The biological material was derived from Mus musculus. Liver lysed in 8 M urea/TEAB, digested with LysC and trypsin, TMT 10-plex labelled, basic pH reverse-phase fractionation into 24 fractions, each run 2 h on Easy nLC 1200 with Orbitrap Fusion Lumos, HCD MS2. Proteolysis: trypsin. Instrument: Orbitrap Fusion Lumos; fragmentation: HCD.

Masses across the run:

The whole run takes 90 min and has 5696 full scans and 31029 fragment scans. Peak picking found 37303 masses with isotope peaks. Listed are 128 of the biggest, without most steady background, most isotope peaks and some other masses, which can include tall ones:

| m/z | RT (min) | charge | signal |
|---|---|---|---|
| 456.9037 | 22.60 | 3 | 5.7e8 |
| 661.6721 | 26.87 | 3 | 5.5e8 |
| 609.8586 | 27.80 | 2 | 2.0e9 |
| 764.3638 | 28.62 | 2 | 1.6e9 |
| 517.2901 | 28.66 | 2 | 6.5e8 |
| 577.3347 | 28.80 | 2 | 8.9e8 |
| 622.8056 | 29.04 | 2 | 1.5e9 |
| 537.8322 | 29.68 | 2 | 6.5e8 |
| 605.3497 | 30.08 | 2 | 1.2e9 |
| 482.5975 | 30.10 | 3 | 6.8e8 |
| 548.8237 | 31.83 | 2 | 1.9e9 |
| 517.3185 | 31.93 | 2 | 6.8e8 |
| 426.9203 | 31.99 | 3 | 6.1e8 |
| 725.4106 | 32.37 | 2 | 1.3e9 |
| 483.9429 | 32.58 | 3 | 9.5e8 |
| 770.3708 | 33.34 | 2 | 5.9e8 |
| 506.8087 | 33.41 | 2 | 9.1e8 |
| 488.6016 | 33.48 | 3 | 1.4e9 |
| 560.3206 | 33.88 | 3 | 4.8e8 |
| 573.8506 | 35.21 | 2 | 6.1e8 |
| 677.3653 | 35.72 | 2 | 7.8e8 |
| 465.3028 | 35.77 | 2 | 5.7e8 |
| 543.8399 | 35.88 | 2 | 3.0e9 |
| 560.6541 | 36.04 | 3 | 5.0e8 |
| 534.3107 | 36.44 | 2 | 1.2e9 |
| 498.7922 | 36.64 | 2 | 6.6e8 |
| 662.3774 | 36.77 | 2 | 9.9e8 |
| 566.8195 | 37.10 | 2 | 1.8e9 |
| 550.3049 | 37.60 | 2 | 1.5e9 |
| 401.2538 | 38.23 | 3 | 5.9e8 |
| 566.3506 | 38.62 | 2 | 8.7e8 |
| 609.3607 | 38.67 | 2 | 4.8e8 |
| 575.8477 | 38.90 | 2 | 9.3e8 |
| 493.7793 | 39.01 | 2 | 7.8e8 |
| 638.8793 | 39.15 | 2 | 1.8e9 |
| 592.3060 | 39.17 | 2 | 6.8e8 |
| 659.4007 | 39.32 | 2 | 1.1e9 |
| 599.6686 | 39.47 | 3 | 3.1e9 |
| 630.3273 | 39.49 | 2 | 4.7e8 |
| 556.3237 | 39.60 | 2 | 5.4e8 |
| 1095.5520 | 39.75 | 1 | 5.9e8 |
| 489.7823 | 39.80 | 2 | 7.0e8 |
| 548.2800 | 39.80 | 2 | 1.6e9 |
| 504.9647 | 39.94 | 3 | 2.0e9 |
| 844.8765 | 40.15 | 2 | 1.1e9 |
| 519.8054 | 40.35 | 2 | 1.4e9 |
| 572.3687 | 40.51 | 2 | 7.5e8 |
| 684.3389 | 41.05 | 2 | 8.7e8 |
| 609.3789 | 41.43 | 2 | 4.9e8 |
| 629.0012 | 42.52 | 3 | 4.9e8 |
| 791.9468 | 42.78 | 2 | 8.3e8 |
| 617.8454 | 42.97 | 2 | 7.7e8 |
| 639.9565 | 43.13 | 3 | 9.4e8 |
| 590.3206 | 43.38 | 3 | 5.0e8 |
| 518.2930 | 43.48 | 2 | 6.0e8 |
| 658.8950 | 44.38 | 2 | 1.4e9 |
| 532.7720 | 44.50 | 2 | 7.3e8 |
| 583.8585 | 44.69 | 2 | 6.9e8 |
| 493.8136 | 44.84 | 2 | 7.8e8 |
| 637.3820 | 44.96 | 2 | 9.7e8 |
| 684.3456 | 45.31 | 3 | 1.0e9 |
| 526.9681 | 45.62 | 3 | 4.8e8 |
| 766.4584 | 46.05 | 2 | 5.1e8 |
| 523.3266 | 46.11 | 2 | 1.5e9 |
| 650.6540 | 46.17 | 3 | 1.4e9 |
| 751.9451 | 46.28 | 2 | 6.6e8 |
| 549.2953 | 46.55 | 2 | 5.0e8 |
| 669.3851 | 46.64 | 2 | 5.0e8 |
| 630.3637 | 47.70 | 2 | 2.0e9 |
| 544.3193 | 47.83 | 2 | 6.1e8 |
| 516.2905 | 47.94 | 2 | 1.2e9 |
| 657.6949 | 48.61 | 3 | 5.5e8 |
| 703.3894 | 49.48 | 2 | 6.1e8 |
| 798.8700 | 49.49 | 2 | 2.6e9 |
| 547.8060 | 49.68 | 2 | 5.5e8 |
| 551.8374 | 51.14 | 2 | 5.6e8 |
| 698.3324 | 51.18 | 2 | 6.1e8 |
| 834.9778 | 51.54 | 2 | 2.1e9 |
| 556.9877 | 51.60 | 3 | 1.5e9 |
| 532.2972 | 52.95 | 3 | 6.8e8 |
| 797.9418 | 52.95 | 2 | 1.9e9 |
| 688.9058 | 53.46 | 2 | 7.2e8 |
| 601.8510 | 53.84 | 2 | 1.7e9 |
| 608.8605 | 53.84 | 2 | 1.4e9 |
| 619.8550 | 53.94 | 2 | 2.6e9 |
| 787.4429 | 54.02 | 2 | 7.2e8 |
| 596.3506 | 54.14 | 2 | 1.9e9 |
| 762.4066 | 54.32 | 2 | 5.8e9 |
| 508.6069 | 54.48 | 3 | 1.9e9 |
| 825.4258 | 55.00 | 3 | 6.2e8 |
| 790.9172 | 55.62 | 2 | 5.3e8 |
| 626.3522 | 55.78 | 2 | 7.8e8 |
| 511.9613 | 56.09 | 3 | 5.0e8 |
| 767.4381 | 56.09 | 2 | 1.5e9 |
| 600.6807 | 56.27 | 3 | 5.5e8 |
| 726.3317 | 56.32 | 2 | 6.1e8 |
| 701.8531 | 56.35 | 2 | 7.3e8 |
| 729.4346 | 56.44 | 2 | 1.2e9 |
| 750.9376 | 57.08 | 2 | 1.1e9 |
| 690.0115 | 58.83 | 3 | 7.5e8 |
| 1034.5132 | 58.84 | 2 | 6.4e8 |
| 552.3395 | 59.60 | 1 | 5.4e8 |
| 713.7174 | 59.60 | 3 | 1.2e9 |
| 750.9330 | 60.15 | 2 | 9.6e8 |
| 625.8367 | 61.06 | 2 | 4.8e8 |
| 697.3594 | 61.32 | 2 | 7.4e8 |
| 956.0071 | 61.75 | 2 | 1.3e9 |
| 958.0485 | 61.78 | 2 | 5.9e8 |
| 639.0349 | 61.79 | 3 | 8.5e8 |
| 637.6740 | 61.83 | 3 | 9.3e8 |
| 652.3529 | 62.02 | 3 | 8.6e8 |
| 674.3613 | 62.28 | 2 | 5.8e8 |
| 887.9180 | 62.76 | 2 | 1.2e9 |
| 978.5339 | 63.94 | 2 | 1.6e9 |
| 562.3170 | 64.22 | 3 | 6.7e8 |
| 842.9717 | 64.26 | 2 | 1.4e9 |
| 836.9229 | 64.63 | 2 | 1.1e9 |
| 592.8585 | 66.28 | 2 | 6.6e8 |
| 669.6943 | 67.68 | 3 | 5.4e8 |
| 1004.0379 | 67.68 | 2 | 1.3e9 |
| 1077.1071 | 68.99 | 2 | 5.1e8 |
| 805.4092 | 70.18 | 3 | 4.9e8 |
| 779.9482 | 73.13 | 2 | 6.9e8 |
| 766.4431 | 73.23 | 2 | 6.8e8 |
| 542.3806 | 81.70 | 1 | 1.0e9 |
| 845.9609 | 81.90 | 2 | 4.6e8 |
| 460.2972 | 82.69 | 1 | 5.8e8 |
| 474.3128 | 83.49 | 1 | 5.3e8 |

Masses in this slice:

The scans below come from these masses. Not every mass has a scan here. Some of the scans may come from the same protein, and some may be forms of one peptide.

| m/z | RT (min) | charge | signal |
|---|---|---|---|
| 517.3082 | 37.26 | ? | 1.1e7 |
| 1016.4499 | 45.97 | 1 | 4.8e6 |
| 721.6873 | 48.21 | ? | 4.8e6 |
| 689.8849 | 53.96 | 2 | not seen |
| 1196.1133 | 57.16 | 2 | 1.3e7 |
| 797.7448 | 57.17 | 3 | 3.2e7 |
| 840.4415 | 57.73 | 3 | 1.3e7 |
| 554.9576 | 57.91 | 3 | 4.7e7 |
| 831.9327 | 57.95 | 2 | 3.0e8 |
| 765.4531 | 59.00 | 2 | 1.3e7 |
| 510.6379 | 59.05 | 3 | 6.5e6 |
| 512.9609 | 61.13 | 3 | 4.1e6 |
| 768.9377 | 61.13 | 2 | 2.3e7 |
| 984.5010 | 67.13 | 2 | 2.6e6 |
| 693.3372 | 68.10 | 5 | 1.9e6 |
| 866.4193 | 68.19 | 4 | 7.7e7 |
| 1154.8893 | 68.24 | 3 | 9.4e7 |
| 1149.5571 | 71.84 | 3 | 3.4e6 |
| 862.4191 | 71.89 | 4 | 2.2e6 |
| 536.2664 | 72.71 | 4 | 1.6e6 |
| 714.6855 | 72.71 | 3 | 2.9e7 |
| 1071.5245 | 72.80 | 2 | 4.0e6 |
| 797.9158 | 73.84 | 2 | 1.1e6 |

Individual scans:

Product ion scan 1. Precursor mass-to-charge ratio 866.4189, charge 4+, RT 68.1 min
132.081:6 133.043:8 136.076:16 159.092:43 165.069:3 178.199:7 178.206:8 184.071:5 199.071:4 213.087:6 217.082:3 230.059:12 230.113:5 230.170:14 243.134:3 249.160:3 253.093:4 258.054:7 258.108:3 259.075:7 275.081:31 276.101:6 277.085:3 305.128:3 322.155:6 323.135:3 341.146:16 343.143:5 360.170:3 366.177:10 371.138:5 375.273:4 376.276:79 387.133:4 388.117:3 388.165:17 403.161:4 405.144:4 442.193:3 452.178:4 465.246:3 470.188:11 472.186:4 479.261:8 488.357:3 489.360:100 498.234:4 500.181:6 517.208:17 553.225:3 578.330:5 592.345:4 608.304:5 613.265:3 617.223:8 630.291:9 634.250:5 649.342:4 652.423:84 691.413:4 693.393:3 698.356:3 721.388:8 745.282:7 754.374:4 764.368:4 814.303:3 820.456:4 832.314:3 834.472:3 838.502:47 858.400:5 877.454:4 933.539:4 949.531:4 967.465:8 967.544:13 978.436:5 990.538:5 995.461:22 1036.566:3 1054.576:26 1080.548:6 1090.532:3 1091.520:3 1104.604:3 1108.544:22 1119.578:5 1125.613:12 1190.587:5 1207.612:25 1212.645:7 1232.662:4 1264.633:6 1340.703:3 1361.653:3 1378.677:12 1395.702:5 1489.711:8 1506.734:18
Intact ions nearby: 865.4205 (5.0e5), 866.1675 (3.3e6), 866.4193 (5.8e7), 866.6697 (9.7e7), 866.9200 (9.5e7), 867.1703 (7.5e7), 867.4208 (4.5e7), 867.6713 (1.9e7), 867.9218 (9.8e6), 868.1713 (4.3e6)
Sequences that fit:
1. C(+57.02)NLEIIDHIVGNQPDQEM(+15.99)QSASEWYLK(+229.16) | probable, 95%
From: 4-hydroxyphenylpyruvate dioxygenase (Hpd, P49429)
Peak identities:
- 133.043: a1
- 136.076: imm. Y
- 159.092: imm. W
- 199.071: internal-SE-H2O
- 213.087: internal-PD
- 217.082: internal-SE
- 230.113: internal-QE-CO
- 230.170: tag ion
- 243.134: internal-LE
- 253.093: internal-DH
- 258.054: b2-NH3
- 258.108: internal-QE
- 259.075: internal-EM(+15.99)-H2O
- 275.081: b2
- 276.101: internal-M(+15.99)Q
- 277.085: internal-EM(+15.99)
- 341.146: internal-QPD
- 360.170: a3
- 366.177: internal-IDH
- 371.138: b3-NH3
- 376.276: y1
- 387.133: internal-QEM(+15.99)-H2O
- 388.165: b3
- 403.161: internal-SEW
- 405.144: internal-QEM(+15.99)
- 465.246: internal-DHIV
- 470.188: internal-PDQE
- 479.261: internal-IIDH
- 489.360: y2
- 498.234: b8++
- 500.181: b4-NH3
- 517.208: b4
- 613.265: b5-NH3
- 617.223: internal-PDQEM(+15.99)
- 630.291: b5
- 652.423: y3
- 745.282: internal-PDQEM(+15.99)Q
- 838.502: y4
- 858.400: b7
- 949.531: y5-H2O
- 967.465: a8
- 967.544: y5
- 978.436: b8-NH3
- 995.461: b8
- 1036.566: y6-H2O
- 1054.576: y6
- 1080.548: a9
- 1090.532: b9-H2O
- 1091.520: b9-NH3
- 1108.544: b9
- 1125.613: y7
- 1190.587: b10-NH3
- 1207.612: b10
- 1212.645: y8
- 1264.633: b11
- 1340.703: y9
- 1361.653: b12-NH3
- 1378.677: b12
- 1489.711: b13-NH3
- 1506.734: b13

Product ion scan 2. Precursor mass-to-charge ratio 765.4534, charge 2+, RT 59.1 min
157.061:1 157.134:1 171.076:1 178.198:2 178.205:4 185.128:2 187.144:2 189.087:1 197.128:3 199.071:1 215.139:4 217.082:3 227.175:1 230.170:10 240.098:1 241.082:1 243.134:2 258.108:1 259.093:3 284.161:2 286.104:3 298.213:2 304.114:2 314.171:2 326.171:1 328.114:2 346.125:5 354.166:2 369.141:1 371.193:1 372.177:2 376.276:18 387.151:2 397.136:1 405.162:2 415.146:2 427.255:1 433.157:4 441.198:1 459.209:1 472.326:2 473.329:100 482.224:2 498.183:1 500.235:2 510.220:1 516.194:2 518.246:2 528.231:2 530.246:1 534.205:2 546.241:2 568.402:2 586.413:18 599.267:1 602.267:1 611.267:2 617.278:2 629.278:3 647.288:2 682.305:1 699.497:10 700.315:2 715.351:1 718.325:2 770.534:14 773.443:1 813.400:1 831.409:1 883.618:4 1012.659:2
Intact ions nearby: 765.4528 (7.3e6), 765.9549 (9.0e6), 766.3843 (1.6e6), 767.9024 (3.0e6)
Sequences that fit:
1. LTSSEEIALLPK(+229.16) | secure, 99%
From: 5-formyltetrahydrofolate cyclo-ligase (Mthfs, Q9D110)
Peak identities:
- 157.134: internal-IA-CO
- 171.076: internal-TS-H2O
- 185.128: internal-IA
- 187.144: a2
- 189.087: internal-TS
- 197.128: b2-H2O
- 199.071: internal-SE-H2O
- 215.139: b2
- 217.082: internal-SE
- 227.175: internal-LL
- 230.170: tag ion
- 241.082: internal-EE-H2O
- 243.134: internal-EI
- 259.093: internal-EE
- 284.161: b3-H2O
- 286.104: internal-SSE-H2O
- 298.213: internal-IAL
- 304.114: internal-SSE
- 314.171: internal-EIA
- 328.114: internal-SEE-H2O
- 346.125: internal-SEE
- 354.166: internal-EEI-H2O
- 371.193: b4-H2O
- 372.177: internal-EEI
- 376.276: y1
- 405.162: internal-TSSE
- 427.255: internal-EIAL
- 433.157: internal-SSEE
- 459.209: internal-SEEI
- 473.329: y2
- 500.235: b5-H2O
- 518.246: b5
- 568.402: y3-H2O
- 586.413: y3
- 629.278: b6-H2O
- 647.288: b6
- 699.497: y4
- 770.534: y5
- 813.400: b8-H2O
- 831.409: b8
- 883.618: y6
- 1012.659: y7

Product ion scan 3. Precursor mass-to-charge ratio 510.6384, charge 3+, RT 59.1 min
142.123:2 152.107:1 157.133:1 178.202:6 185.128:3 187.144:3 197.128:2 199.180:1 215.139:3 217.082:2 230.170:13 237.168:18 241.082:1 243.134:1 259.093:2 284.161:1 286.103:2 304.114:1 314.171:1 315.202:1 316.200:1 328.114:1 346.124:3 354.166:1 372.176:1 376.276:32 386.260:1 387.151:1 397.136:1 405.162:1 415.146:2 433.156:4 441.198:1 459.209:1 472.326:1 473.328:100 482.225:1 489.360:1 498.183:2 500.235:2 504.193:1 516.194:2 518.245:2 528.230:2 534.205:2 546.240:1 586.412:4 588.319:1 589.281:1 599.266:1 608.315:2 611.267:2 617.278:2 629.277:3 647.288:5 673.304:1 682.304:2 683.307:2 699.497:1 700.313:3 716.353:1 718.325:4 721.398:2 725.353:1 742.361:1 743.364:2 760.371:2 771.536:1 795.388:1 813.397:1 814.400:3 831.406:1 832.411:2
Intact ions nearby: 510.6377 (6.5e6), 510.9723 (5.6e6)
The same neutral mass as scan 2, in a different charge state and at about the same time. Recurring here: that scan's b2, b5, b6, b8, y1, y2, y3 and y4.
Sequences that fit:
1. LTSSEEIALLPK(+229.16) | secure, 99%
From: 5-formyltetrahydrofolate cyclo-ligase (Mthfs, Q9D110)
Peak identities:
- 157.133: internal-IA-CO
- 185.128: internal-IA
- 187.144: a2
- 197.128: b2-H2O
- 215.139: b2
- 217.082: internal-SE
- 230.170: tag ion
- 237.168: y2++
- 241.082: internal-EE-H2O
- 243.134: internal-EI
- 259.093: internal-EE
- 284.161: b3-H2O
- 286.103: internal-SSE-H2O
- 304.114: internal-SSE
- 314.171: internal-EIA
- 328.114: internal-SEE-H2O
- 346.124: internal-SEE
- 354.166: internal-EEI-H2O
- 372.176: internal-EEI
- 376.276: y1
- 405.162: internal-TSSE
- 433.156: internal-SSEE
- 459.209: internal-SEEI
- 473.328: y2
- 500.235: b5-H2O
- 518.245: b5
- 586.412: y3
- 629.277: b6-H2O
- 647.288: b6
- 699.497: y4
- 742.361: b7-H2O
- 760.371: b7
- 813.397: b8-H2O
- 831.406: b8

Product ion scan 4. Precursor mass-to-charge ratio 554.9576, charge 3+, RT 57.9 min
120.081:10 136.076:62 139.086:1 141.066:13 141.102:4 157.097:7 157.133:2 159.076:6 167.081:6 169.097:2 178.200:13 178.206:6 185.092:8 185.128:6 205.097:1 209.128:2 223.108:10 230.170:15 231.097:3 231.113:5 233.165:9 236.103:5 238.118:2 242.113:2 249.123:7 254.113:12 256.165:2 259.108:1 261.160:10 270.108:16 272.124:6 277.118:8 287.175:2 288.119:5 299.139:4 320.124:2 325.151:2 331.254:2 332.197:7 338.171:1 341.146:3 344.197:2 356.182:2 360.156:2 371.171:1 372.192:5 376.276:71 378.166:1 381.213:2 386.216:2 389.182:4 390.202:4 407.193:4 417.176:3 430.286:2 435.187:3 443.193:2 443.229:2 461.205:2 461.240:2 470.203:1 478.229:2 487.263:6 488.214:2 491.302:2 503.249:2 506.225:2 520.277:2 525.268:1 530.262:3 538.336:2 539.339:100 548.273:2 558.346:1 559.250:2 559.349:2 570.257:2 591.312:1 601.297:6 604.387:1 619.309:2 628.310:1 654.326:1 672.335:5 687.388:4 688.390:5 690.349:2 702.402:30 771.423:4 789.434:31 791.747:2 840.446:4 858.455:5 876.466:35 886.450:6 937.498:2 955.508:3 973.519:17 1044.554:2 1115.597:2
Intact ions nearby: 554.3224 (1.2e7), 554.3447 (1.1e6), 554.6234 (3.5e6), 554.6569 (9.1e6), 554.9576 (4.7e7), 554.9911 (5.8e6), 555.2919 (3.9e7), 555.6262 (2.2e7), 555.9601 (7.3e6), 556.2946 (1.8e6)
Sequences that fit:
1. GTEFLAAPSSYYK(+229.16) | secure, 99%
From: 4-hydroxyphenylpyruvate dioxygenase (Hpd, P49429)
Peak identities:
- 120.081: imm. F
- 136.076: imm. Y
- 141.066: b2-H2O
- 141.102: internal-AP-CO
- 157.097: internal-PS-CO
- 157.133: internal-LA-CO
- 159.076: b2
- 167.081: internal-PS-H2O
- 169.097: internal-AP
- 185.092: internal-PS
- 185.128: internal-LA
- 230.170: tag ion
- 231.097: internal-TE
- 233.165: internal-FL-CO
- 249.123: internal-EF-CO
- 254.113: internal-PSS-H2O
- 256.165: internal-LAA
- 259.108: internal-EF-H2O
- 261.160: internal-FL
- 270.108: b3-H2O
- 272.124: internal-PSS
- 277.118: internal-EF
- 288.119: b3
- 332.197: internal-FLA
- 360.156: internal-TEF-H2O
- 372.192: internal-EFL-H2O
- 376.276: y1
- 378.166: internal-TEF
- 386.216: y4-H2O++
- 390.202: internal-EFL
- 407.193: a4
- 417.176: b4-H2O
- 435.187: b4
- 461.240: internal-EFLA
- 487.263: y6++
- 520.277: a5
- 530.262: b5-H2O
- 539.339: y2
- 548.273: b5
- 591.312: a6
- 601.297: b6-H2O
- 619.309: b6
- 672.335: b7-H2O
- 690.349: b7
- 702.402: y3
- 771.423: y4-H2O
- 789.434: y4
- 858.455: y5-H2O
- 876.466: y5
- 955.508: y6-H2O
- 973.519: y6
- 1044.554: y7
- 1115.597: y8

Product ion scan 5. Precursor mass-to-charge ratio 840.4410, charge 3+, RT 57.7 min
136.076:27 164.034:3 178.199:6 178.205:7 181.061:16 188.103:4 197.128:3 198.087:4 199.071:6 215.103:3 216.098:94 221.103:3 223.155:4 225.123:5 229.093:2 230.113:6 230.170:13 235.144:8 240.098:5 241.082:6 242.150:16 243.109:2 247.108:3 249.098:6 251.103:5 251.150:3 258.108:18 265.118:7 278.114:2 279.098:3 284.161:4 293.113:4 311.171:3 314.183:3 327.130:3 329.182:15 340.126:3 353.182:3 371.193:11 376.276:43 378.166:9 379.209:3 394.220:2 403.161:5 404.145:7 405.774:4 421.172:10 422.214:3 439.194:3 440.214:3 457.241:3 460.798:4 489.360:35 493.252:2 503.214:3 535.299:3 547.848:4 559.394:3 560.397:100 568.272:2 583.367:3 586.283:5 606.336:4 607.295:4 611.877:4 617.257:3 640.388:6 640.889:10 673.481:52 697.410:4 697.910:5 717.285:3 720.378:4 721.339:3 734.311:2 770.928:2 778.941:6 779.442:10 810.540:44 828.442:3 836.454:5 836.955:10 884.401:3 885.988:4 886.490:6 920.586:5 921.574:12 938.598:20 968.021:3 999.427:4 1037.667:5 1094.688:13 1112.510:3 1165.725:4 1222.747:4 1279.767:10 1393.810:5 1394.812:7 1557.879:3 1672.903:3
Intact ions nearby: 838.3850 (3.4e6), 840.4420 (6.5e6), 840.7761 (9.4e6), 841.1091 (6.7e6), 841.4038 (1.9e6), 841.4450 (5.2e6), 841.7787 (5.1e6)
Sequences that fit:
1. SQIQEYVDYNGGAGVQHIALK(+229.16) | secure, 99%
From: 4-hydroxyphenylpyruvate dioxygenase (Hpd, P49429)
Peak identities:
- 136.076: imm. Y
- 188.103: a2
- 198.087: b2-H2O
- 199.071: b2-NH3
- 215.103: internal-VD
- 216.098: b2
- 223.155: internal-HI-CO
- 229.093: internal-NGG
- 230.113: internal-QE-CO
- 230.170: tag ion
- 240.098: internal-QE-H2O
- 242.150: internal-QI
- 243.109: internal-GGAG
- 251.103: internal-DY-CO
- 251.150: internal-HI
- 258.108: internal-QE
- 265.118: internal-EY-CO
- 278.114: internal-YN
- 279.098: internal-DY
- 293.113: internal-EY
- 311.171: b3-H2O
- 329.182: b3
- 353.182: internal-IQE-H2O
- 371.193: internal-IQE
- 376.276: y1
- 378.166: internal-YVD
- 379.209: internal-QHI
- 403.161: internal-QEY-H2O
- 405.774: y5++
- 421.172: internal-QEY
- 422.214: internal-GVQH
- 440.214: b4-NH3
- 457.241: b4
- 489.360: y2
- 547.848: y8++
- 560.397: y3
- 568.272: b5-H2O
- 583.367: y9++
- 586.283: b5
- 611.877: y10++
- 640.388: y11++
- 673.481: y4
- 697.410: y12++
- 697.910: y12++ isotope
- 778.941: y13++
- 779.442: y13++ isotope
- 810.540: y5
- 836.454: y14++
- 836.955: y14++ isotope
- 885.988: y15++
- 886.490: y15++ isotope
- 921.574: y6-NH3
- 938.598: y6
- 1037.667: y7
- 1094.688: y8
- 1165.725: y9
- 1222.747: y10
- 1279.767: y11
- 1393.810: y12
- 1394.812: y12 isotope

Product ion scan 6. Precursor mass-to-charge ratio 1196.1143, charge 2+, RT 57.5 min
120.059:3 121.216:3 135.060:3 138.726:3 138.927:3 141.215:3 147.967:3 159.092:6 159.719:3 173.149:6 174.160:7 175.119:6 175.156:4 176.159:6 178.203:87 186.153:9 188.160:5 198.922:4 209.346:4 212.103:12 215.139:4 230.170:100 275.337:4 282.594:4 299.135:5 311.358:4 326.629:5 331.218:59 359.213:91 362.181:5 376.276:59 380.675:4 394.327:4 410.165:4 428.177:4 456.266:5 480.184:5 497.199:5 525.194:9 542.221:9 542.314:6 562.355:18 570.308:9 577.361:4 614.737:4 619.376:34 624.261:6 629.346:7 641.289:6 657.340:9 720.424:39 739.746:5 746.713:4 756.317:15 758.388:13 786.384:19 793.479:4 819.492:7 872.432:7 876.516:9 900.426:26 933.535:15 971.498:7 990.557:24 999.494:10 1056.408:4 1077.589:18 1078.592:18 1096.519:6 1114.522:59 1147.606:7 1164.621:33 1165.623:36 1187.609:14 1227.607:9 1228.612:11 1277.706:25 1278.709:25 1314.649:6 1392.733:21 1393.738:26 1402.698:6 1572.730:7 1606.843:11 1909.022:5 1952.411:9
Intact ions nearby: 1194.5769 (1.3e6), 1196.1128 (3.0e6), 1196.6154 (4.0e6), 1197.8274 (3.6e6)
Sequences that fit:
1. (+229.16)-EPNSENVDISSGGGVTGWK(+229.16) | secure, 99%
From: Ras-related protein Rab-10 (Rab10, P61027)
Peak identities:
- 159.092: imm. W
- 212.103: internal-PN
- 230.170: tag ion
- 299.135: internal-PNS
- 331.218: a1
- 359.213: b1
- 376.276: y1
- 428.177: internal-PNSE
- 456.266: b2
- 542.221: internal-PNSEN
- 542.314: a3
- 562.355: y2
- 570.308: b3
- 619.376: y3
- 629.346: a4
- 641.289: internal-PNSENV
- 657.340: b4
- 720.424: y4
- 758.388: a5
- 786.384: b5
- 819.492: y5
- 872.432: a6
- 876.516: y6
- 900.426: b6
- 933.535: y7
- 971.498: a7
- 990.557: y8
- 999.494: b7
- 1077.589: y9
- 1078.592: y9 isotope
- 1096.519: b8-H2O
- 1114.522: b8
- 1164.621: y10
- 1165.623: y10 isotope
- 1187.609: p-NH3++
- 1227.607: b9
- 1228.612: b9 isotope
- 1277.706: y11
- 1278.709: y11 isotope
- 1314.649: b10
- 1392.733: y12
- 1393.738: y12 isotope
- 1572.730: b14

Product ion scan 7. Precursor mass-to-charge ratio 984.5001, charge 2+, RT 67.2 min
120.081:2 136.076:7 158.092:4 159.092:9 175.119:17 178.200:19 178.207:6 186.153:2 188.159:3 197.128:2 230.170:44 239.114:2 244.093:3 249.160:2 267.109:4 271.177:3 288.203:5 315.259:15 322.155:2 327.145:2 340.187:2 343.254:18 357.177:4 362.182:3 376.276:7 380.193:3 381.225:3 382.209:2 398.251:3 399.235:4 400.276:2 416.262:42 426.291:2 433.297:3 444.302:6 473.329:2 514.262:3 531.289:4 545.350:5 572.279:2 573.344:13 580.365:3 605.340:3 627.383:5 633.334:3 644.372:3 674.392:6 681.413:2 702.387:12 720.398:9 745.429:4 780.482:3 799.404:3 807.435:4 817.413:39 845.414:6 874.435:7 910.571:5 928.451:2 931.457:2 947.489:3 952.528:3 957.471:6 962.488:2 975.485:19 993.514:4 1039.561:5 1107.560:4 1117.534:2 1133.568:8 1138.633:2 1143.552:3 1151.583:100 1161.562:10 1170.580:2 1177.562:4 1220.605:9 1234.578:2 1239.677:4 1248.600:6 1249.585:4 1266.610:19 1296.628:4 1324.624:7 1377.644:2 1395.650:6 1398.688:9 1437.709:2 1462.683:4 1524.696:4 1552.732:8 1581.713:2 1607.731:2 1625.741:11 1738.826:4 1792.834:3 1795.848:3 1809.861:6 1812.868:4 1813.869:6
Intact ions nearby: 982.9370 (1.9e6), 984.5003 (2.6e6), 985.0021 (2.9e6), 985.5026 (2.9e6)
Sequences that fit:
1. (+229.16)-LTEEN(+0.98)GTWYLDQIR | secure, 99%
From: Arylamine N-acetyltransferase 2 (Nat2, P50295) (or a close relative)
Peak identities:
- 136.076: imm. Y
- 158.092: y1-NH3
- 159.092: imm. W
- 175.119: y1
- 230.170: tag ion
- 244.093: internal-DQ
- 271.177: y2-NH3
- 288.203: y2
- 315.259: a1
- 343.254: b1
- 357.177: internal-LDQ
- 398.251: y3-H2O
- 399.235: y3-NH3
- 416.262: y3
- 426.291: b2-H2O
- 444.302: b2
- 514.262: y4-NH3
- 531.289: y4
- 545.350: a3
- 573.344: b3
- 644.372: y5
- 674.392: a4
- 702.387: b4
- 799.404: b5-H2O
- 807.435: y6
- 817.413: b5
- 874.435: b6
- 947.489: a7
- 957.471: b7-H2O
- 975.485: b7
- 993.514: y7
- 1133.568: y9-H2O
- 1143.552: b8-H2O
- 1151.583: y9
- 1161.562: b8
- 1248.600: y10-H2O
- 1249.585: y10-NH3
- 1266.610: y10
- 1296.628: a9
- 1324.624: b9
- 1377.644: y11-H2O
- 1395.650: y11
- 1437.709: b10
- 1524.696: y12
- 1552.732: b11
- 1607.731: y13-H2O
- 1625.741: y13

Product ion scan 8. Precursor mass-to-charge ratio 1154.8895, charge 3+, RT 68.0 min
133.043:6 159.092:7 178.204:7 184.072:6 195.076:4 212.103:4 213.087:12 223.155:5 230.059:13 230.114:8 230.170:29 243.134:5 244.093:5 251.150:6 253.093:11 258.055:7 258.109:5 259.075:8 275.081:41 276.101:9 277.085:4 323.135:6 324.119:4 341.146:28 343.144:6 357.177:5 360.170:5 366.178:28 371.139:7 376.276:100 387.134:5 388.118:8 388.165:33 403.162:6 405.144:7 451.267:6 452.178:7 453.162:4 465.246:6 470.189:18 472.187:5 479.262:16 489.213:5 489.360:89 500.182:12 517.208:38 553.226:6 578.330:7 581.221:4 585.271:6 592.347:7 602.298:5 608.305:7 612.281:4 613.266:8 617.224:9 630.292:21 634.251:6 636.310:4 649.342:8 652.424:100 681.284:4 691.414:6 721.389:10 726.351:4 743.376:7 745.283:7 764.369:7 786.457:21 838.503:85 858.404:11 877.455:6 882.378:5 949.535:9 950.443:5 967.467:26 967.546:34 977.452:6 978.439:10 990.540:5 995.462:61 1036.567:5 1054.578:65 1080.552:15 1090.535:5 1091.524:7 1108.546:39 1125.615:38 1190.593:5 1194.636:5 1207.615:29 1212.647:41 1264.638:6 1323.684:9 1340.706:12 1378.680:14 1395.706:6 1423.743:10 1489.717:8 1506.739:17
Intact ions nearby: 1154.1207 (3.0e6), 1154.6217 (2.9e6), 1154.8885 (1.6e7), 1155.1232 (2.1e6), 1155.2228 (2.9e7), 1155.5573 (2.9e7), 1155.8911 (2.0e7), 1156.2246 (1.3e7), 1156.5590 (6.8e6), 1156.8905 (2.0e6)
Same neutral mass as scan 1, in a different charge state and at about the same time. Recurring here: scan 1's y2, y3, y4, y5, y6, y7, y8 and y9.
Sequences that fit:
1. C(+57.02)NLEIIDHIVGNQPDQEM(+15.99)QSASEWYLK(+229.16) | probable, 95%
From: 4-hydroxyphenylpyruvate dioxygenase (Hpd, P49429)
Peak identities:
- 133.043: a1
- 159.092: imm. W
- 213.087: internal-PD
- 223.155: internal-HI-CO
- 230.114: internal-QE-CO
- 230.170: tag ion
- 243.134: internal-LE
- 244.093: internal-DQ
- 251.150: internal-HI
- 253.093: internal-DH
- 258.055: b2-NH3
- 258.109: internal-QE
- 259.075: internal-EM(+15.99)-H2O
- 275.081: b2
- 276.101: internal-M(+15.99)Q
- 277.085: internal-EM(+15.99)
- 341.146: internal-QPD
- 357.177: internal-NLE
- 360.170: a3
- 366.178: internal-IDH
- 371.139: b3-NH3
- 376.276: y1
- 387.134: internal-QEM(+15.99)-H2O
- 388.165: b3
- 403.162: internal-SEW
- 405.144: internal-QEM(+15.99)
- 465.246: internal-DHIV
- 470.189: internal-PDQE
- 479.262: internal-IIDH
- 489.213: a4
- 489.360: y2
- 500.182: b4-NH3
- 517.208: b4
- 602.298: a5
- 612.281: b5-H2O
- 613.266: b5-NH3
- 617.224: internal-PDQEM(+15.99)
- 630.292: b5
- 652.424: y3
- 726.351: b6-NH3
- 743.376: b6
- 745.283: internal-PDQEM(+15.99)Q
- 838.503: y4
- 858.404: b7
- 949.535: y5-H2O
- 967.467: a8
- 967.546: y5
- 977.452: b8-H2O
- 978.439: b8-NH3
- 995.462: b8
- 1036.567: y6-H2O
- 1054.578: y6
- 1080.552: a9
- 1090.535: b9-H2O
- 1091.524: b9-NH3
- 1108.546: b9
- 1125.615: y7
- 1190.593: b10-NH3
- 1194.636: y8-H2O
- 1207.615: b10
- 1212.647: y8
- 1264.638: b11
- 1323.684: y9-NH3
- 1340.706: y9
- 1378.680: b12
- 1423.743: y10-CH4SO
- 1489.717: b13-NH3
- 1506.739: b13

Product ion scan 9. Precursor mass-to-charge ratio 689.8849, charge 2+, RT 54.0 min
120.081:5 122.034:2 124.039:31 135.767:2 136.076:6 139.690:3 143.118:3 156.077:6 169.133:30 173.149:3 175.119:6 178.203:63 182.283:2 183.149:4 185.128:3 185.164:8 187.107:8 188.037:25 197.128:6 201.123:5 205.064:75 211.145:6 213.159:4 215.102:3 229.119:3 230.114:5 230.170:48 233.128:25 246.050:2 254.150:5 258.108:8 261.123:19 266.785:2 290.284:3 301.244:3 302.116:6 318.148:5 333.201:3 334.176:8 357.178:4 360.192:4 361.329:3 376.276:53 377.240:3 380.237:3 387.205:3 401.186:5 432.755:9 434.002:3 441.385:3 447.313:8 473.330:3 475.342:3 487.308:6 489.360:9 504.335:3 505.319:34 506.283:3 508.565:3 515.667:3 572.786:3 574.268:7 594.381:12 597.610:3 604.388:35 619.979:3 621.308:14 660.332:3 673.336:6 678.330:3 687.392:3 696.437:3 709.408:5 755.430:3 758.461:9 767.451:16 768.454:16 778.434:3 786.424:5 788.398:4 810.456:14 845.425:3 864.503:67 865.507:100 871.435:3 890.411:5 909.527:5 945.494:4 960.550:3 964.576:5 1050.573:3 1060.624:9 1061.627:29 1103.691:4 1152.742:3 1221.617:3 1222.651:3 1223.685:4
Sequences that fit:
1. (+229.16)-FEDGPDLK(+229.16) | probable, 90%
From: Sorting nexin-7 (Snx7, Q9CY18)
Peak identities:
- 120.081: imm. F
- 230.170: tag ion
- 376.276: y1
- 377.240: b1
- 489.360: y2
- 506.283: b2
- 604.388: y3
- 621.308: b3
- 678.330: b4
- 758.461: y5
- 890.411: b6

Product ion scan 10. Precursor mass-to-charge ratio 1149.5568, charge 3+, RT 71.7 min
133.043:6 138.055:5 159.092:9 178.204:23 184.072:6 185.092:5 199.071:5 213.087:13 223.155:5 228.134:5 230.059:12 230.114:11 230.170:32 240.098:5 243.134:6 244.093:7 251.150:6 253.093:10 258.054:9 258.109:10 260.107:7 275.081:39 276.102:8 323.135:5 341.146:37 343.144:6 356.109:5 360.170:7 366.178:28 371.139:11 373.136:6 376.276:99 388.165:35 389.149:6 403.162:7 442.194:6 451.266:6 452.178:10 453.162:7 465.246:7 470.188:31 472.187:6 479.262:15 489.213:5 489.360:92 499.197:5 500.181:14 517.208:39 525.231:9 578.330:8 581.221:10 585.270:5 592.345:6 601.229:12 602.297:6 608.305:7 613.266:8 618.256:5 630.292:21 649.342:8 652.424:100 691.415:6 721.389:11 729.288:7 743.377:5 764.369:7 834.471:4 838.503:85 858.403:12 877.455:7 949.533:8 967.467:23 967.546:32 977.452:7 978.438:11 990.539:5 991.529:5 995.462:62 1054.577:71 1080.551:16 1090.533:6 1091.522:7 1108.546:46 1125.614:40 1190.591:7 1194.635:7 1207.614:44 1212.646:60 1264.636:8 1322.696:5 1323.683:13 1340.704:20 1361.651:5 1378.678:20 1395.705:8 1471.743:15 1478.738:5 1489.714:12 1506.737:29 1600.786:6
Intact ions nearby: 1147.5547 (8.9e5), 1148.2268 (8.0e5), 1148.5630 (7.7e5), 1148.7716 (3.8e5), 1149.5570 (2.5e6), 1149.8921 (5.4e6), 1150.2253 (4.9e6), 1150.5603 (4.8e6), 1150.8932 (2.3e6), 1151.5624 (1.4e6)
Relative to scan 1, this peptide measures about 16.00 Da lighter. The peaks in common include that scan's y2, y3, y4, y5, y6, y7, y8 and y9.
Sequences that fit:
1. C(+57.02)NLEIIDHIVGNQPDQEMQSASEWYLK(+229.16) | secure, 99%
From: 4-hydroxyphenylpyruvate dioxygenase (Hpd, P49429)
Peak identities:
- 133.043: a1
- 159.092: imm. W
- 185.092: internal-PD-CO
- 213.087: internal-PD
- 223.155: internal-HI-CO
- 228.134: internal-NL
- 230.114: internal-QE-CO
- 230.170: tag ion
- 240.098: internal-QE-H2O
- 243.134: internal-LE
- 244.093: internal-DQ
- 251.150: internal-HI
- 253.093: internal-DH
- 258.054: b2-NH3
- 258.109: internal-QE
- 260.107: internal-MQ
- 275.081: b2
- 341.146: internal-QPD
- 360.170: a3
- 366.178: internal-IDH
- 371.139: b3-NH3
- 373.136: internal-DQE
- 376.276: y1
- 388.165: b3
- 389.149: internal-QEM
- 403.162: internal-SEW
- 465.246: internal-DHIV
- 470.188: internal-PDQE
- 479.262: internal-IIDH
- 489.213: a4
- 489.360: y2
- 499.197: b4-H2O
- 500.181: b4-NH3
- 517.208: b4
- 601.229: internal-PDQEM
- 602.297: a5
- 613.266: b5-NH3
- 630.292: b5
- 652.424: y3
- 729.288: internal-PDQEMQ
- 743.377: b6
- 838.503: y4
- 858.403: b7
- 949.533: y5-H2O
- 967.467: a8
- 967.546: y5
- 977.452: b8-H2O
- 978.438: b8-NH3
- 995.462: b8
- 1054.577: y6
- 1080.551: a9
- 1090.533: b9-H2O
- 1091.522: b9-NH3
- 1108.546: b9
- 1125.614: y7
- 1190.591: b10-NH3
- 1194.635: y8-H2O
- 1207.614: b10
- 1212.646: y8
- 1264.636: b11
- 1322.696: y9-H2O
- 1323.683: y9-NH3
- 1340.704: y9
- 1361.651: b12-NH3
- 1378.678: b12
- 1471.743: y10
- 1478.738: a13
- 1489.714: b13-NH3
- 1506.737: b13
- 1600.786: y11

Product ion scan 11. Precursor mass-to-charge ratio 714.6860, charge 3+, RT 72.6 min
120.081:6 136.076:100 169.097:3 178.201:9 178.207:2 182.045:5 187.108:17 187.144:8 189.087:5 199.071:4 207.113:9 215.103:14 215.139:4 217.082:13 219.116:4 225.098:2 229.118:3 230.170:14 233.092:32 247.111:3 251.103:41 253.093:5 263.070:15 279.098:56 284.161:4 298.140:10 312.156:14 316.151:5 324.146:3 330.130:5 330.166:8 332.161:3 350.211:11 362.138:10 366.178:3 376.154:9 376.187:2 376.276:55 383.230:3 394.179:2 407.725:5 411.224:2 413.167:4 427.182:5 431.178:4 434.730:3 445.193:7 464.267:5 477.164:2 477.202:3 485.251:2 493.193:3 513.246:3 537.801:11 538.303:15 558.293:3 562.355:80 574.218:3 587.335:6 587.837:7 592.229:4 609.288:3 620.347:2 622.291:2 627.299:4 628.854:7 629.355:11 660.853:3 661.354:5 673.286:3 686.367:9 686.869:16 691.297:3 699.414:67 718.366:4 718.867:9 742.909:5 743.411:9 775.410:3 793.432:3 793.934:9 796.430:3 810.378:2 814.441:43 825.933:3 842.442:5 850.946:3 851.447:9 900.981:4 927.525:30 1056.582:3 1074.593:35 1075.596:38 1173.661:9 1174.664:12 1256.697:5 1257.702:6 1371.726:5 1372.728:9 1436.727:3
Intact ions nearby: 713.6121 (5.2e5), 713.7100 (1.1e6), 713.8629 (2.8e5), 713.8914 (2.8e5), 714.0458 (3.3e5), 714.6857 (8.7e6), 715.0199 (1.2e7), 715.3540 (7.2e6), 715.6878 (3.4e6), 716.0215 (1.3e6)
Sequences that fit:
1. YDVDTLDM(+15.99)VFLDHWK(+229.16) | secure, 99%
From: Catechol O-methyltransferase (Comt, O88587)
Peak identities:
- 120.081: imm. F
- 136.076: imm. Y
- 187.108: internal-DV-CO
- 187.144: internal-TL-CO
- 189.087: internal-DT-CO
- 199.071: internal-DT-H2O
- 215.103: internal-DV
- 215.139: internal-TL
- 217.082: internal-DT
- 219.116: internal-M(+15.99)V-CO
- 225.098: internal-DH-CO
- 229.118: internal-LD
- 230.170: tag ion
- 247.111: internal-M(+15.99)V
- 251.103: a2
- 253.093: internal-DH
- 263.070: internal-DM(+15.99)
- 279.098: b2
- 298.140: internal-VDT-H2O
- 312.156: internal-DTL-H2O
- 316.151: internal-VDT
- 324.146: internal-HW
- 330.130: internal-DVD
- 330.166: internal-DTL
- 350.211: y3++
- 362.138: internal-DM(+15.99)V
- 366.178: internal-LDH
- 376.154: internal-LDM(+15.99)
- 376.187: internal-FLD
- 376.276: y1
- 394.179: internal-M(+15.99)VF
- 407.725: y4++
- 431.178: internal-DVDT
- 445.193: internal-DTLD
- 464.267: y5++
- 477.202: internal-TLDM(+15.99)
- 493.193: b4
- 513.246: internal-FLDH
- 537.801: y6++
- 538.303: y6++ isotope
- 562.355: y2
- 587.335: y7++
- 587.837: y7++ isotope
- 628.854: y8-CH4SO++
- 660.853: y8++
- 686.367: y9-CH4SO++
- 699.414: y3
- 718.366: y9++
- 796.430: y4-H2O
- 814.441: y4
- 927.525: y5
- 1056.582: y6-H2O
- 1074.593: y6
- 1075.596: y6 isotope
- 1173.661: y7
- 1174.664: y7 isotope
- 1256.697: y8-CH4SO
- 1257.702: y8-CH4SO isotope
- 1371.726: y9-CH4SO

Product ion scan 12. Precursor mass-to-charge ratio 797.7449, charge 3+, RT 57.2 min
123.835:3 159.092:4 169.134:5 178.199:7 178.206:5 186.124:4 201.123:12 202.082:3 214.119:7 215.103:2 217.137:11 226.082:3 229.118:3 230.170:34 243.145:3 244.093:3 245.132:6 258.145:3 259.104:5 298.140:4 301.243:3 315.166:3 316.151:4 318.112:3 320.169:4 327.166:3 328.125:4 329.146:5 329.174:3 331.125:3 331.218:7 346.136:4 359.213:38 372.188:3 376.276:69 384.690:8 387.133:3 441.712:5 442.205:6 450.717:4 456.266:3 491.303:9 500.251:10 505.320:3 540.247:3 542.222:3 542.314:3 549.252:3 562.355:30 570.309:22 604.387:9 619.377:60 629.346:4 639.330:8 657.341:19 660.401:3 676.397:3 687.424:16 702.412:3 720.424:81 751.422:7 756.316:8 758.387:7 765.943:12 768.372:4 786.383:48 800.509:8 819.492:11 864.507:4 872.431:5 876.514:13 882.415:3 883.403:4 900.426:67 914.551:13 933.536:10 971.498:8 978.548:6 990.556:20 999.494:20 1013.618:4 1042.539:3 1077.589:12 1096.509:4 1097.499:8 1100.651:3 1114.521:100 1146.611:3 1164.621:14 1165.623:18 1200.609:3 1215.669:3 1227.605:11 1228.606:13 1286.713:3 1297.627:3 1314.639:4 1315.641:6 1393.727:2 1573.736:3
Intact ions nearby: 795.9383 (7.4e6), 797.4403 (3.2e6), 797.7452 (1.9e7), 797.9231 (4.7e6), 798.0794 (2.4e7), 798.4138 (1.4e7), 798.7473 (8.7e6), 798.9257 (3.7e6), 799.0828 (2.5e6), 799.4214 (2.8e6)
Same neutral mass as scan 6, at another charge and at about the same time. Recurring here: that scan's y3, y4, y5, y6, y7, y8, y9 and y10.
Sequences that fit:
1. (+229.16)-EPNSENVDISSGGGVTGWK(+229.16) | secure, 99%
From: Ras-related protein Rab-10 (Rab10, P61027)
Peak identities:
- 159.092: imm. W
- 186.124: internal-NV-CO
- 201.123: internal-IS
- 202.082: internal-NS
- 214.119: internal-NV
- 215.103: internal-VD
- 226.082: internal-EN-H2O
- 229.118: internal-DI
- 230.170: tag ion
- 244.093: internal-EN
- 258.145: internal-GVT
- 259.104: internal-SGGG
- 298.140: internal-DIS-H2O
- 315.166: internal-GGVT
- 316.151: internal-DIS
- 329.146: internal-NVD
- 331.125: internal-NSE
- 331.218: a1
- 359.213: b1
- 376.276: y1
- 456.266: b2
- 542.222: internal-PNSEN
- 542.314: a3
- 562.355: y2
- 570.309: b3
- 619.377: y3
- 629.346: a4
- 639.330: b4-H2O
- 657.341: b4
- 702.412: y4-H2O
- 720.424: y4
- 758.387: a5
- 768.372: b5-H2O
- 786.383: b5
- 819.492: y5
- 872.431: a6
- 876.514: y6
- 882.415: b6-H2O
- 883.403: b6-NH3
- 900.426: b6
- 933.536: y7
- 971.498: a7
- 990.556: y8
- 999.494: b7
- 1077.589: y9
- 1096.509: b8-H2O
- 1097.499: b8-NH3
- 1114.521: b8
- 1146.611: y10-H2O
- 1164.621: y10
- 1165.623: y10 isotope
- 1227.605: b9
- 1228.606: b9 isotope
- 1314.639: b10
- 1315.641: b10 isotope

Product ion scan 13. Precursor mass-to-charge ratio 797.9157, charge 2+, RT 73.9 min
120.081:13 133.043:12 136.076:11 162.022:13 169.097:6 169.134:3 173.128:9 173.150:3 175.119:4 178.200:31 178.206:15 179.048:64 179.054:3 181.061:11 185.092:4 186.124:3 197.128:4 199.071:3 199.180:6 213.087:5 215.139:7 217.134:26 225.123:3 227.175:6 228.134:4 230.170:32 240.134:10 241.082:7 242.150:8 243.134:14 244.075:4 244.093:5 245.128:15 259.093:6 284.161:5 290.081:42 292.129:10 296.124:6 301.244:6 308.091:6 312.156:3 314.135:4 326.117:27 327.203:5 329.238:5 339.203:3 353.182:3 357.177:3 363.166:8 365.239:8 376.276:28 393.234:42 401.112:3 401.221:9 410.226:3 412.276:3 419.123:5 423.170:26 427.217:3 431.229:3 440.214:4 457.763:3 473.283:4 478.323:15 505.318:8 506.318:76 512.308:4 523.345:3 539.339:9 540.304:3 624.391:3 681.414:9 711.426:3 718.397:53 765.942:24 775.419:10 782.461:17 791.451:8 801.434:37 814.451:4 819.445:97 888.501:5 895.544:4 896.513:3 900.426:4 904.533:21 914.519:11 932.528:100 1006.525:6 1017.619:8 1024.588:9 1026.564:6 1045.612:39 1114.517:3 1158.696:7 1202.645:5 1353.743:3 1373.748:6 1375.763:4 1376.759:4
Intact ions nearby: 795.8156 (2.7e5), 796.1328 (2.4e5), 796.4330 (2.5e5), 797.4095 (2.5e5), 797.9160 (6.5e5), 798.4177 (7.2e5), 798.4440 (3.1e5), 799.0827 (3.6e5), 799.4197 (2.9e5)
Sequences that fit:
1. (+229.16)-YLPDTLLLEEC(+57.02) | secure, 99%
From: Catechol O-methyltransferase (Comt, O88587)
Peak identities:
- 133.043: imm. C(cam)
- 136.076: imm. Y
- 179.048: y1
- 185.092: internal-PD-CO
- 197.128: internal-TL-H2O
- 199.180: internal-LL-CO
- 213.087: internal-PD
- 215.139: internal-TL
- 225.123: internal-LE-H2O
- 227.175: internal-LL
- 230.170: tag ion
- 241.082: internal-EE-H2O
- 243.134: internal-LE
- 259.093: internal-EE
- 290.081: y2-H2O
- 296.124: internal-PDT-H2O
- 308.091: y2
- 314.135: internal-PDT
- 365.239: a1
- 393.234: b1
- 419.123: y3-H2O
- 427.217: internal-LPDT
- 478.323: a2
- 506.318: b2
- 540.304: internal-PDTLL
- 718.397: b4
- 791.451: a5
- 801.434: b5-H2O
- 819.445: b5
- 904.533: a6
- 914.519: b6-H2O
- 932.528: b6
- 1017.619: a7
- 1045.612: b7
- 1158.696: b8

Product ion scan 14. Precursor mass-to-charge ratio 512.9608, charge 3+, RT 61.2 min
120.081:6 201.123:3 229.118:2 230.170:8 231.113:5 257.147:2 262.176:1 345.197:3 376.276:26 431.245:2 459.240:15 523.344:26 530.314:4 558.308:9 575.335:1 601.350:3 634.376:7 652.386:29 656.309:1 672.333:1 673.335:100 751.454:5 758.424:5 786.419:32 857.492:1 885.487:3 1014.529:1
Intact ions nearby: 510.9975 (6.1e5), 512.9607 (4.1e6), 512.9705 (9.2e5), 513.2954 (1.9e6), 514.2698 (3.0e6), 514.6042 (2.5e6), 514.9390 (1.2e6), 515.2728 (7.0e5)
Sequences that fit:
1. (+229.16)-DNVDLVEFK(+229.16) | secure, 99%
From: Arylamine N-acetyltransferase 2 (Nat2, P50295)
Peak identities:
- 120.081: imm. F
- 201.123: internal-DL-CO
- 229.118: internal-DL
- 230.170: tag ion
- 262.176: y2++
- 345.197: b1
- 376.276: y1
- 431.245: a2
- 459.240: b2
- 523.344: y2
- 530.314: a3
- 558.308: b3
- 634.376: y3-H2O
- 652.386: y3
- 656.309: b4-NH3
- 673.335: b4
- 751.454: y4
- 758.424: a5
- 786.419: b5
- 857.492: a6
- 885.487: b6
- 1014.529: b7

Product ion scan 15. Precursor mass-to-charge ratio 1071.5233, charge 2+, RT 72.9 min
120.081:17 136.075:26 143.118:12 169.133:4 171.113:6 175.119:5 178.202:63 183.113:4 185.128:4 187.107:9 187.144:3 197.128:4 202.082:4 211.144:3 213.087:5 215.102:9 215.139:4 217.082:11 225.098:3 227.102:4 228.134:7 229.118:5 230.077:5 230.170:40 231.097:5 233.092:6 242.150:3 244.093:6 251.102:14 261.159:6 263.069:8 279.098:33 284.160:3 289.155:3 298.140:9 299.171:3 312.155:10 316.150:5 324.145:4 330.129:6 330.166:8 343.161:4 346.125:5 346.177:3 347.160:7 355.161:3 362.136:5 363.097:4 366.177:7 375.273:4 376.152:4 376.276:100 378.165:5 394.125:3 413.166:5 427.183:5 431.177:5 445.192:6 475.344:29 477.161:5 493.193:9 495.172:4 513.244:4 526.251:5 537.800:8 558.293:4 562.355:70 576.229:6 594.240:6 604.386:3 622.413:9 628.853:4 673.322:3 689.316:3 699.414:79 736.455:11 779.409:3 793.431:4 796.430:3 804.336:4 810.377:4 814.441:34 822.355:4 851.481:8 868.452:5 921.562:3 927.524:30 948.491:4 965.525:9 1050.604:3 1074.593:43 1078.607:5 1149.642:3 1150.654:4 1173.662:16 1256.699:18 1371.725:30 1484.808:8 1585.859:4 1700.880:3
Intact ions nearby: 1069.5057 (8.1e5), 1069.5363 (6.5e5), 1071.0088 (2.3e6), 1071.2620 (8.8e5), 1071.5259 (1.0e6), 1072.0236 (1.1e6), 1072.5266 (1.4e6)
Same neutral mass as scan 11, at another charge and at about the same time. Shared peaks include that scan's b4, y1, y2, y3, y4, y5, y6 and y7.
Sequences that fit:
1. YDVDTLDM(+15.99)VFLDHWK(+229.16) | secure, 99%
From: Catechol O-methyltransferase (Comt, O88587)
Peak identities:
- 120.081: imm. F
- 136.075: imm. Y
- 187.107: internal-DV-CO
- 187.144: internal-TL-CO
- 197.128: internal-TL-H2O
- 215.102: internal-DV
- 215.139: internal-TL
- 217.082: internal-DT
- 229.118: internal-LD
- 230.170: tag ion
- 251.102: a2
- 261.159: internal-FL
- 263.069: internal-DM(+15.99)
- 279.098: b2
- 298.140: internal-VDT-H2O
- 312.155: internal-DTL-H2O
- 316.150: internal-VDT
- 324.145: internal-HW
- 330.129: internal-DVD
- 330.166: internal-DTL
- 362.136: internal-DM(+15.99)V
- 366.177: internal-LDH
- 376.152: internal-LDM(+15.99)
- 376.276: y1
- 378.165: b3
- 431.177: internal-DVDT
- 445.192: internal-DTLD
- 493.193: b4
- 513.244: internal-FLDH
- 562.355: y2
- 576.229: b5-H2O
- 594.240: b5
- 689.316: b6-H2O
- 699.414: y3
- 796.430: y4-H2O
- 804.336: b7-H2O
- 814.441: y4
- 822.355: b7
- 927.524: y5
- 1074.593: y6
- 1173.662: y7
- 1256.699: y8-CH4SO
- 1371.725: y9-CH4SO
- 1484.808: y10-CH4SO
- 1585.859: y11-CH4SO
- 1700.880: y12-CH4SO

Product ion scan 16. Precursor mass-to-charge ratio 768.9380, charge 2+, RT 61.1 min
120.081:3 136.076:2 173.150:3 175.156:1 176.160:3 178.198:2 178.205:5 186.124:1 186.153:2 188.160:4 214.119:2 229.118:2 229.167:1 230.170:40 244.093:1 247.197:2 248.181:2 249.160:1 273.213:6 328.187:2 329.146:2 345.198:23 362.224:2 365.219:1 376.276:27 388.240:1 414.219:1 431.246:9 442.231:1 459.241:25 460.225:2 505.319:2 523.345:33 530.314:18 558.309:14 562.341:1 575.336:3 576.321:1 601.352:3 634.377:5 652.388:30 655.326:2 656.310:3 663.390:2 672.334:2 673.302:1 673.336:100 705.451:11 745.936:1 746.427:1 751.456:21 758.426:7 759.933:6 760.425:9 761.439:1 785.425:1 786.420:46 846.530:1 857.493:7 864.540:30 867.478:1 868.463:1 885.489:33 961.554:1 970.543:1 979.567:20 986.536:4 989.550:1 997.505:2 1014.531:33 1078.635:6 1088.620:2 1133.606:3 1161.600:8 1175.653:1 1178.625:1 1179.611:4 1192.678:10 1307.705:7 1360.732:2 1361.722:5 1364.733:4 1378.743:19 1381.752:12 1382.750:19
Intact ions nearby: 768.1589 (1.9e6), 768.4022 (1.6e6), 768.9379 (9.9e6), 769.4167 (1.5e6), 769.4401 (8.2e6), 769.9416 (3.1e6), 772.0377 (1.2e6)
Same neutral mass as scan 14, at another charge and at about the same time. The peaks in common include scan 14's b4, b5, b6, b7, y1, y2, y3 and y4.
Sequences that fit:
1. (+229.16)-DNVDLVEFK(+229.16) | secure, 99%
From: Arylamine N-acetyltransferase 2 (Nat2, P50295)
Peak identities:
- 120.081: imm. F
- 186.124: internal-NV-CO
- 214.119: internal-NV
- 229.118: internal-DL
- 230.170: tag ion
- 328.187: internal-VDL
- 329.146: internal-NVD
- 345.198: b1
- 376.276: y1
- 431.246: a2
- 442.231: internal-NVDL
- 459.241: b2
- 523.345: y2
- 530.314: a3
- 558.309: b3
- 634.377: y3-H2O
- 652.388: y3
- 655.326: b4-H2O
- 656.310: b4-NH3
- 673.336: b4
- 751.456: y4
- 758.426: a5
- 759.933: p-H2O++
- 760.425: p-NH3++
- 786.420: b5
- 846.530: y5-H2O
- 857.493: a6
- 864.540: y5
- 867.478: b6-H2O
- 868.463: b6-NH3
- 885.489: b6
- 961.554: y6-H2O
- 979.567: y6
- 986.536: a7
- 997.505: b7-NH3
- 1014.531: b7
- 1078.635: y7
- 1133.606: a8
- 1161.600: b8
- 1175.653: y8-NH3
- 1192.678: y8

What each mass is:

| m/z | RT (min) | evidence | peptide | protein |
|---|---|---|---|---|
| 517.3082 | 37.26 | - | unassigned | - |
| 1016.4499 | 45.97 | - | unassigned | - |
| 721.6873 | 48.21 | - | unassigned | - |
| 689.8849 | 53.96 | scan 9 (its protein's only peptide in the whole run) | (+229.16)-FEDGPDLK(+229.16) | Snx7 (rests on one peptide) |
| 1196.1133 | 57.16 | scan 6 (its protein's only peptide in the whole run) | (+229.16)-EPNSENVDISSGGGVTGWK(+229.16) | Rab10 (rests on one peptide) |
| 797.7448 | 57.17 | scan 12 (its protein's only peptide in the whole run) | (+229.16)-EPNSENVDISSGGGVTGWK(+229.16) | Rab10 (rests on one peptide) |
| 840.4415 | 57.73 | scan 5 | SQIQEYVDYNGGAGVQHIALK(+229.16) | Hpd |
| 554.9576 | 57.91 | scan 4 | GTEFLAAPSSYYK(+229.16) | Hpd |
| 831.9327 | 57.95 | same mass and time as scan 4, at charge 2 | GTEFLAAPSSYYK(+229.16) | Hpd |
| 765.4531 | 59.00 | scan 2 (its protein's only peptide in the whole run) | LTSSEEIALLPK(+229.16) | Mthfs (rests on one peptide) |
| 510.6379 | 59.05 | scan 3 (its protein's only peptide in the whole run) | LTSSEEIALLPK(+229.16) | Mthfs (rests on one peptide) |
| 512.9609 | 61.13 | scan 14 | (+229.16)-DNVDLVEFK(+229.16) | Nat2 |
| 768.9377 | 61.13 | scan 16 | (+229.16)-DNVDLVEFK(+229.16) | Nat2 |
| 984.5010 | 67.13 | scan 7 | (+229.16)-LTEEN(+0.98)GTWYLDQIR | Nat2 (or a close relative) |
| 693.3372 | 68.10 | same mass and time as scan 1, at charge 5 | C(+57.02)NLEIIDHIVGNQPDQEM(+15.99)QSASEWYLK(+229.16) | Hpd |
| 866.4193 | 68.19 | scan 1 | C(+57.02)NLEIIDHIVGNQPDQEM(+15.99)QSASEWYLK(+229.16) | Hpd |
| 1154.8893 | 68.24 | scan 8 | C(+57.02)NLEIIDHIVGNQPDQEM(+15.99)QSASEWYLK(+229.16) | Hpd |
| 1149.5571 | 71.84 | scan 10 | C(+57.02)NLEIIDHIVGNQPDQEMQSASEWYLK(+229.16) | Hpd |
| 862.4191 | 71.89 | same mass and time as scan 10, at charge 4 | C(+57.02)NLEIIDHIVGNQPDQEMQSASEWYLK(+229.16) | Hpd |
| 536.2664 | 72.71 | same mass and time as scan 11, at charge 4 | YDVDTLDM(+15.99)VFLDHWK(+229.16) | Comt |
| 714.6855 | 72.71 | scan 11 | YDVDTLDM(+15.99)VFLDHWK(+229.16) | Comt |
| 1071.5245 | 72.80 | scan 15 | YDVDTLDM(+15.99)VFLDHWK(+229.16) | Comt |
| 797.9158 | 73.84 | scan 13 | (+229.16)-YLPDTLLLEEC(+57.02) | Comt |

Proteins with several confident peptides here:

- Scans 1, 4, 5, 8 and 10: 3 peptides of 4-hydroxyphenylpyruvate dioxygenase (Hpd, P49429). These scans cover residues 176-202, 250-270 and 285-297 of its 393 residues.
- Scans 7, 14 and 16: 2 peptides of Arylamine N-acetyltransferase 2 (Nat2, P50295). These scans cover residues 152-165 and 248-256 of its 290 residues. 1 of the peptides could also come from a close relative.
- Scans 11, 13 and 15: 2 peptides of Catechol O-methyltransferase (Comt, O88587). These scans cover residues 173-187 and 190-200 of its 265 residues.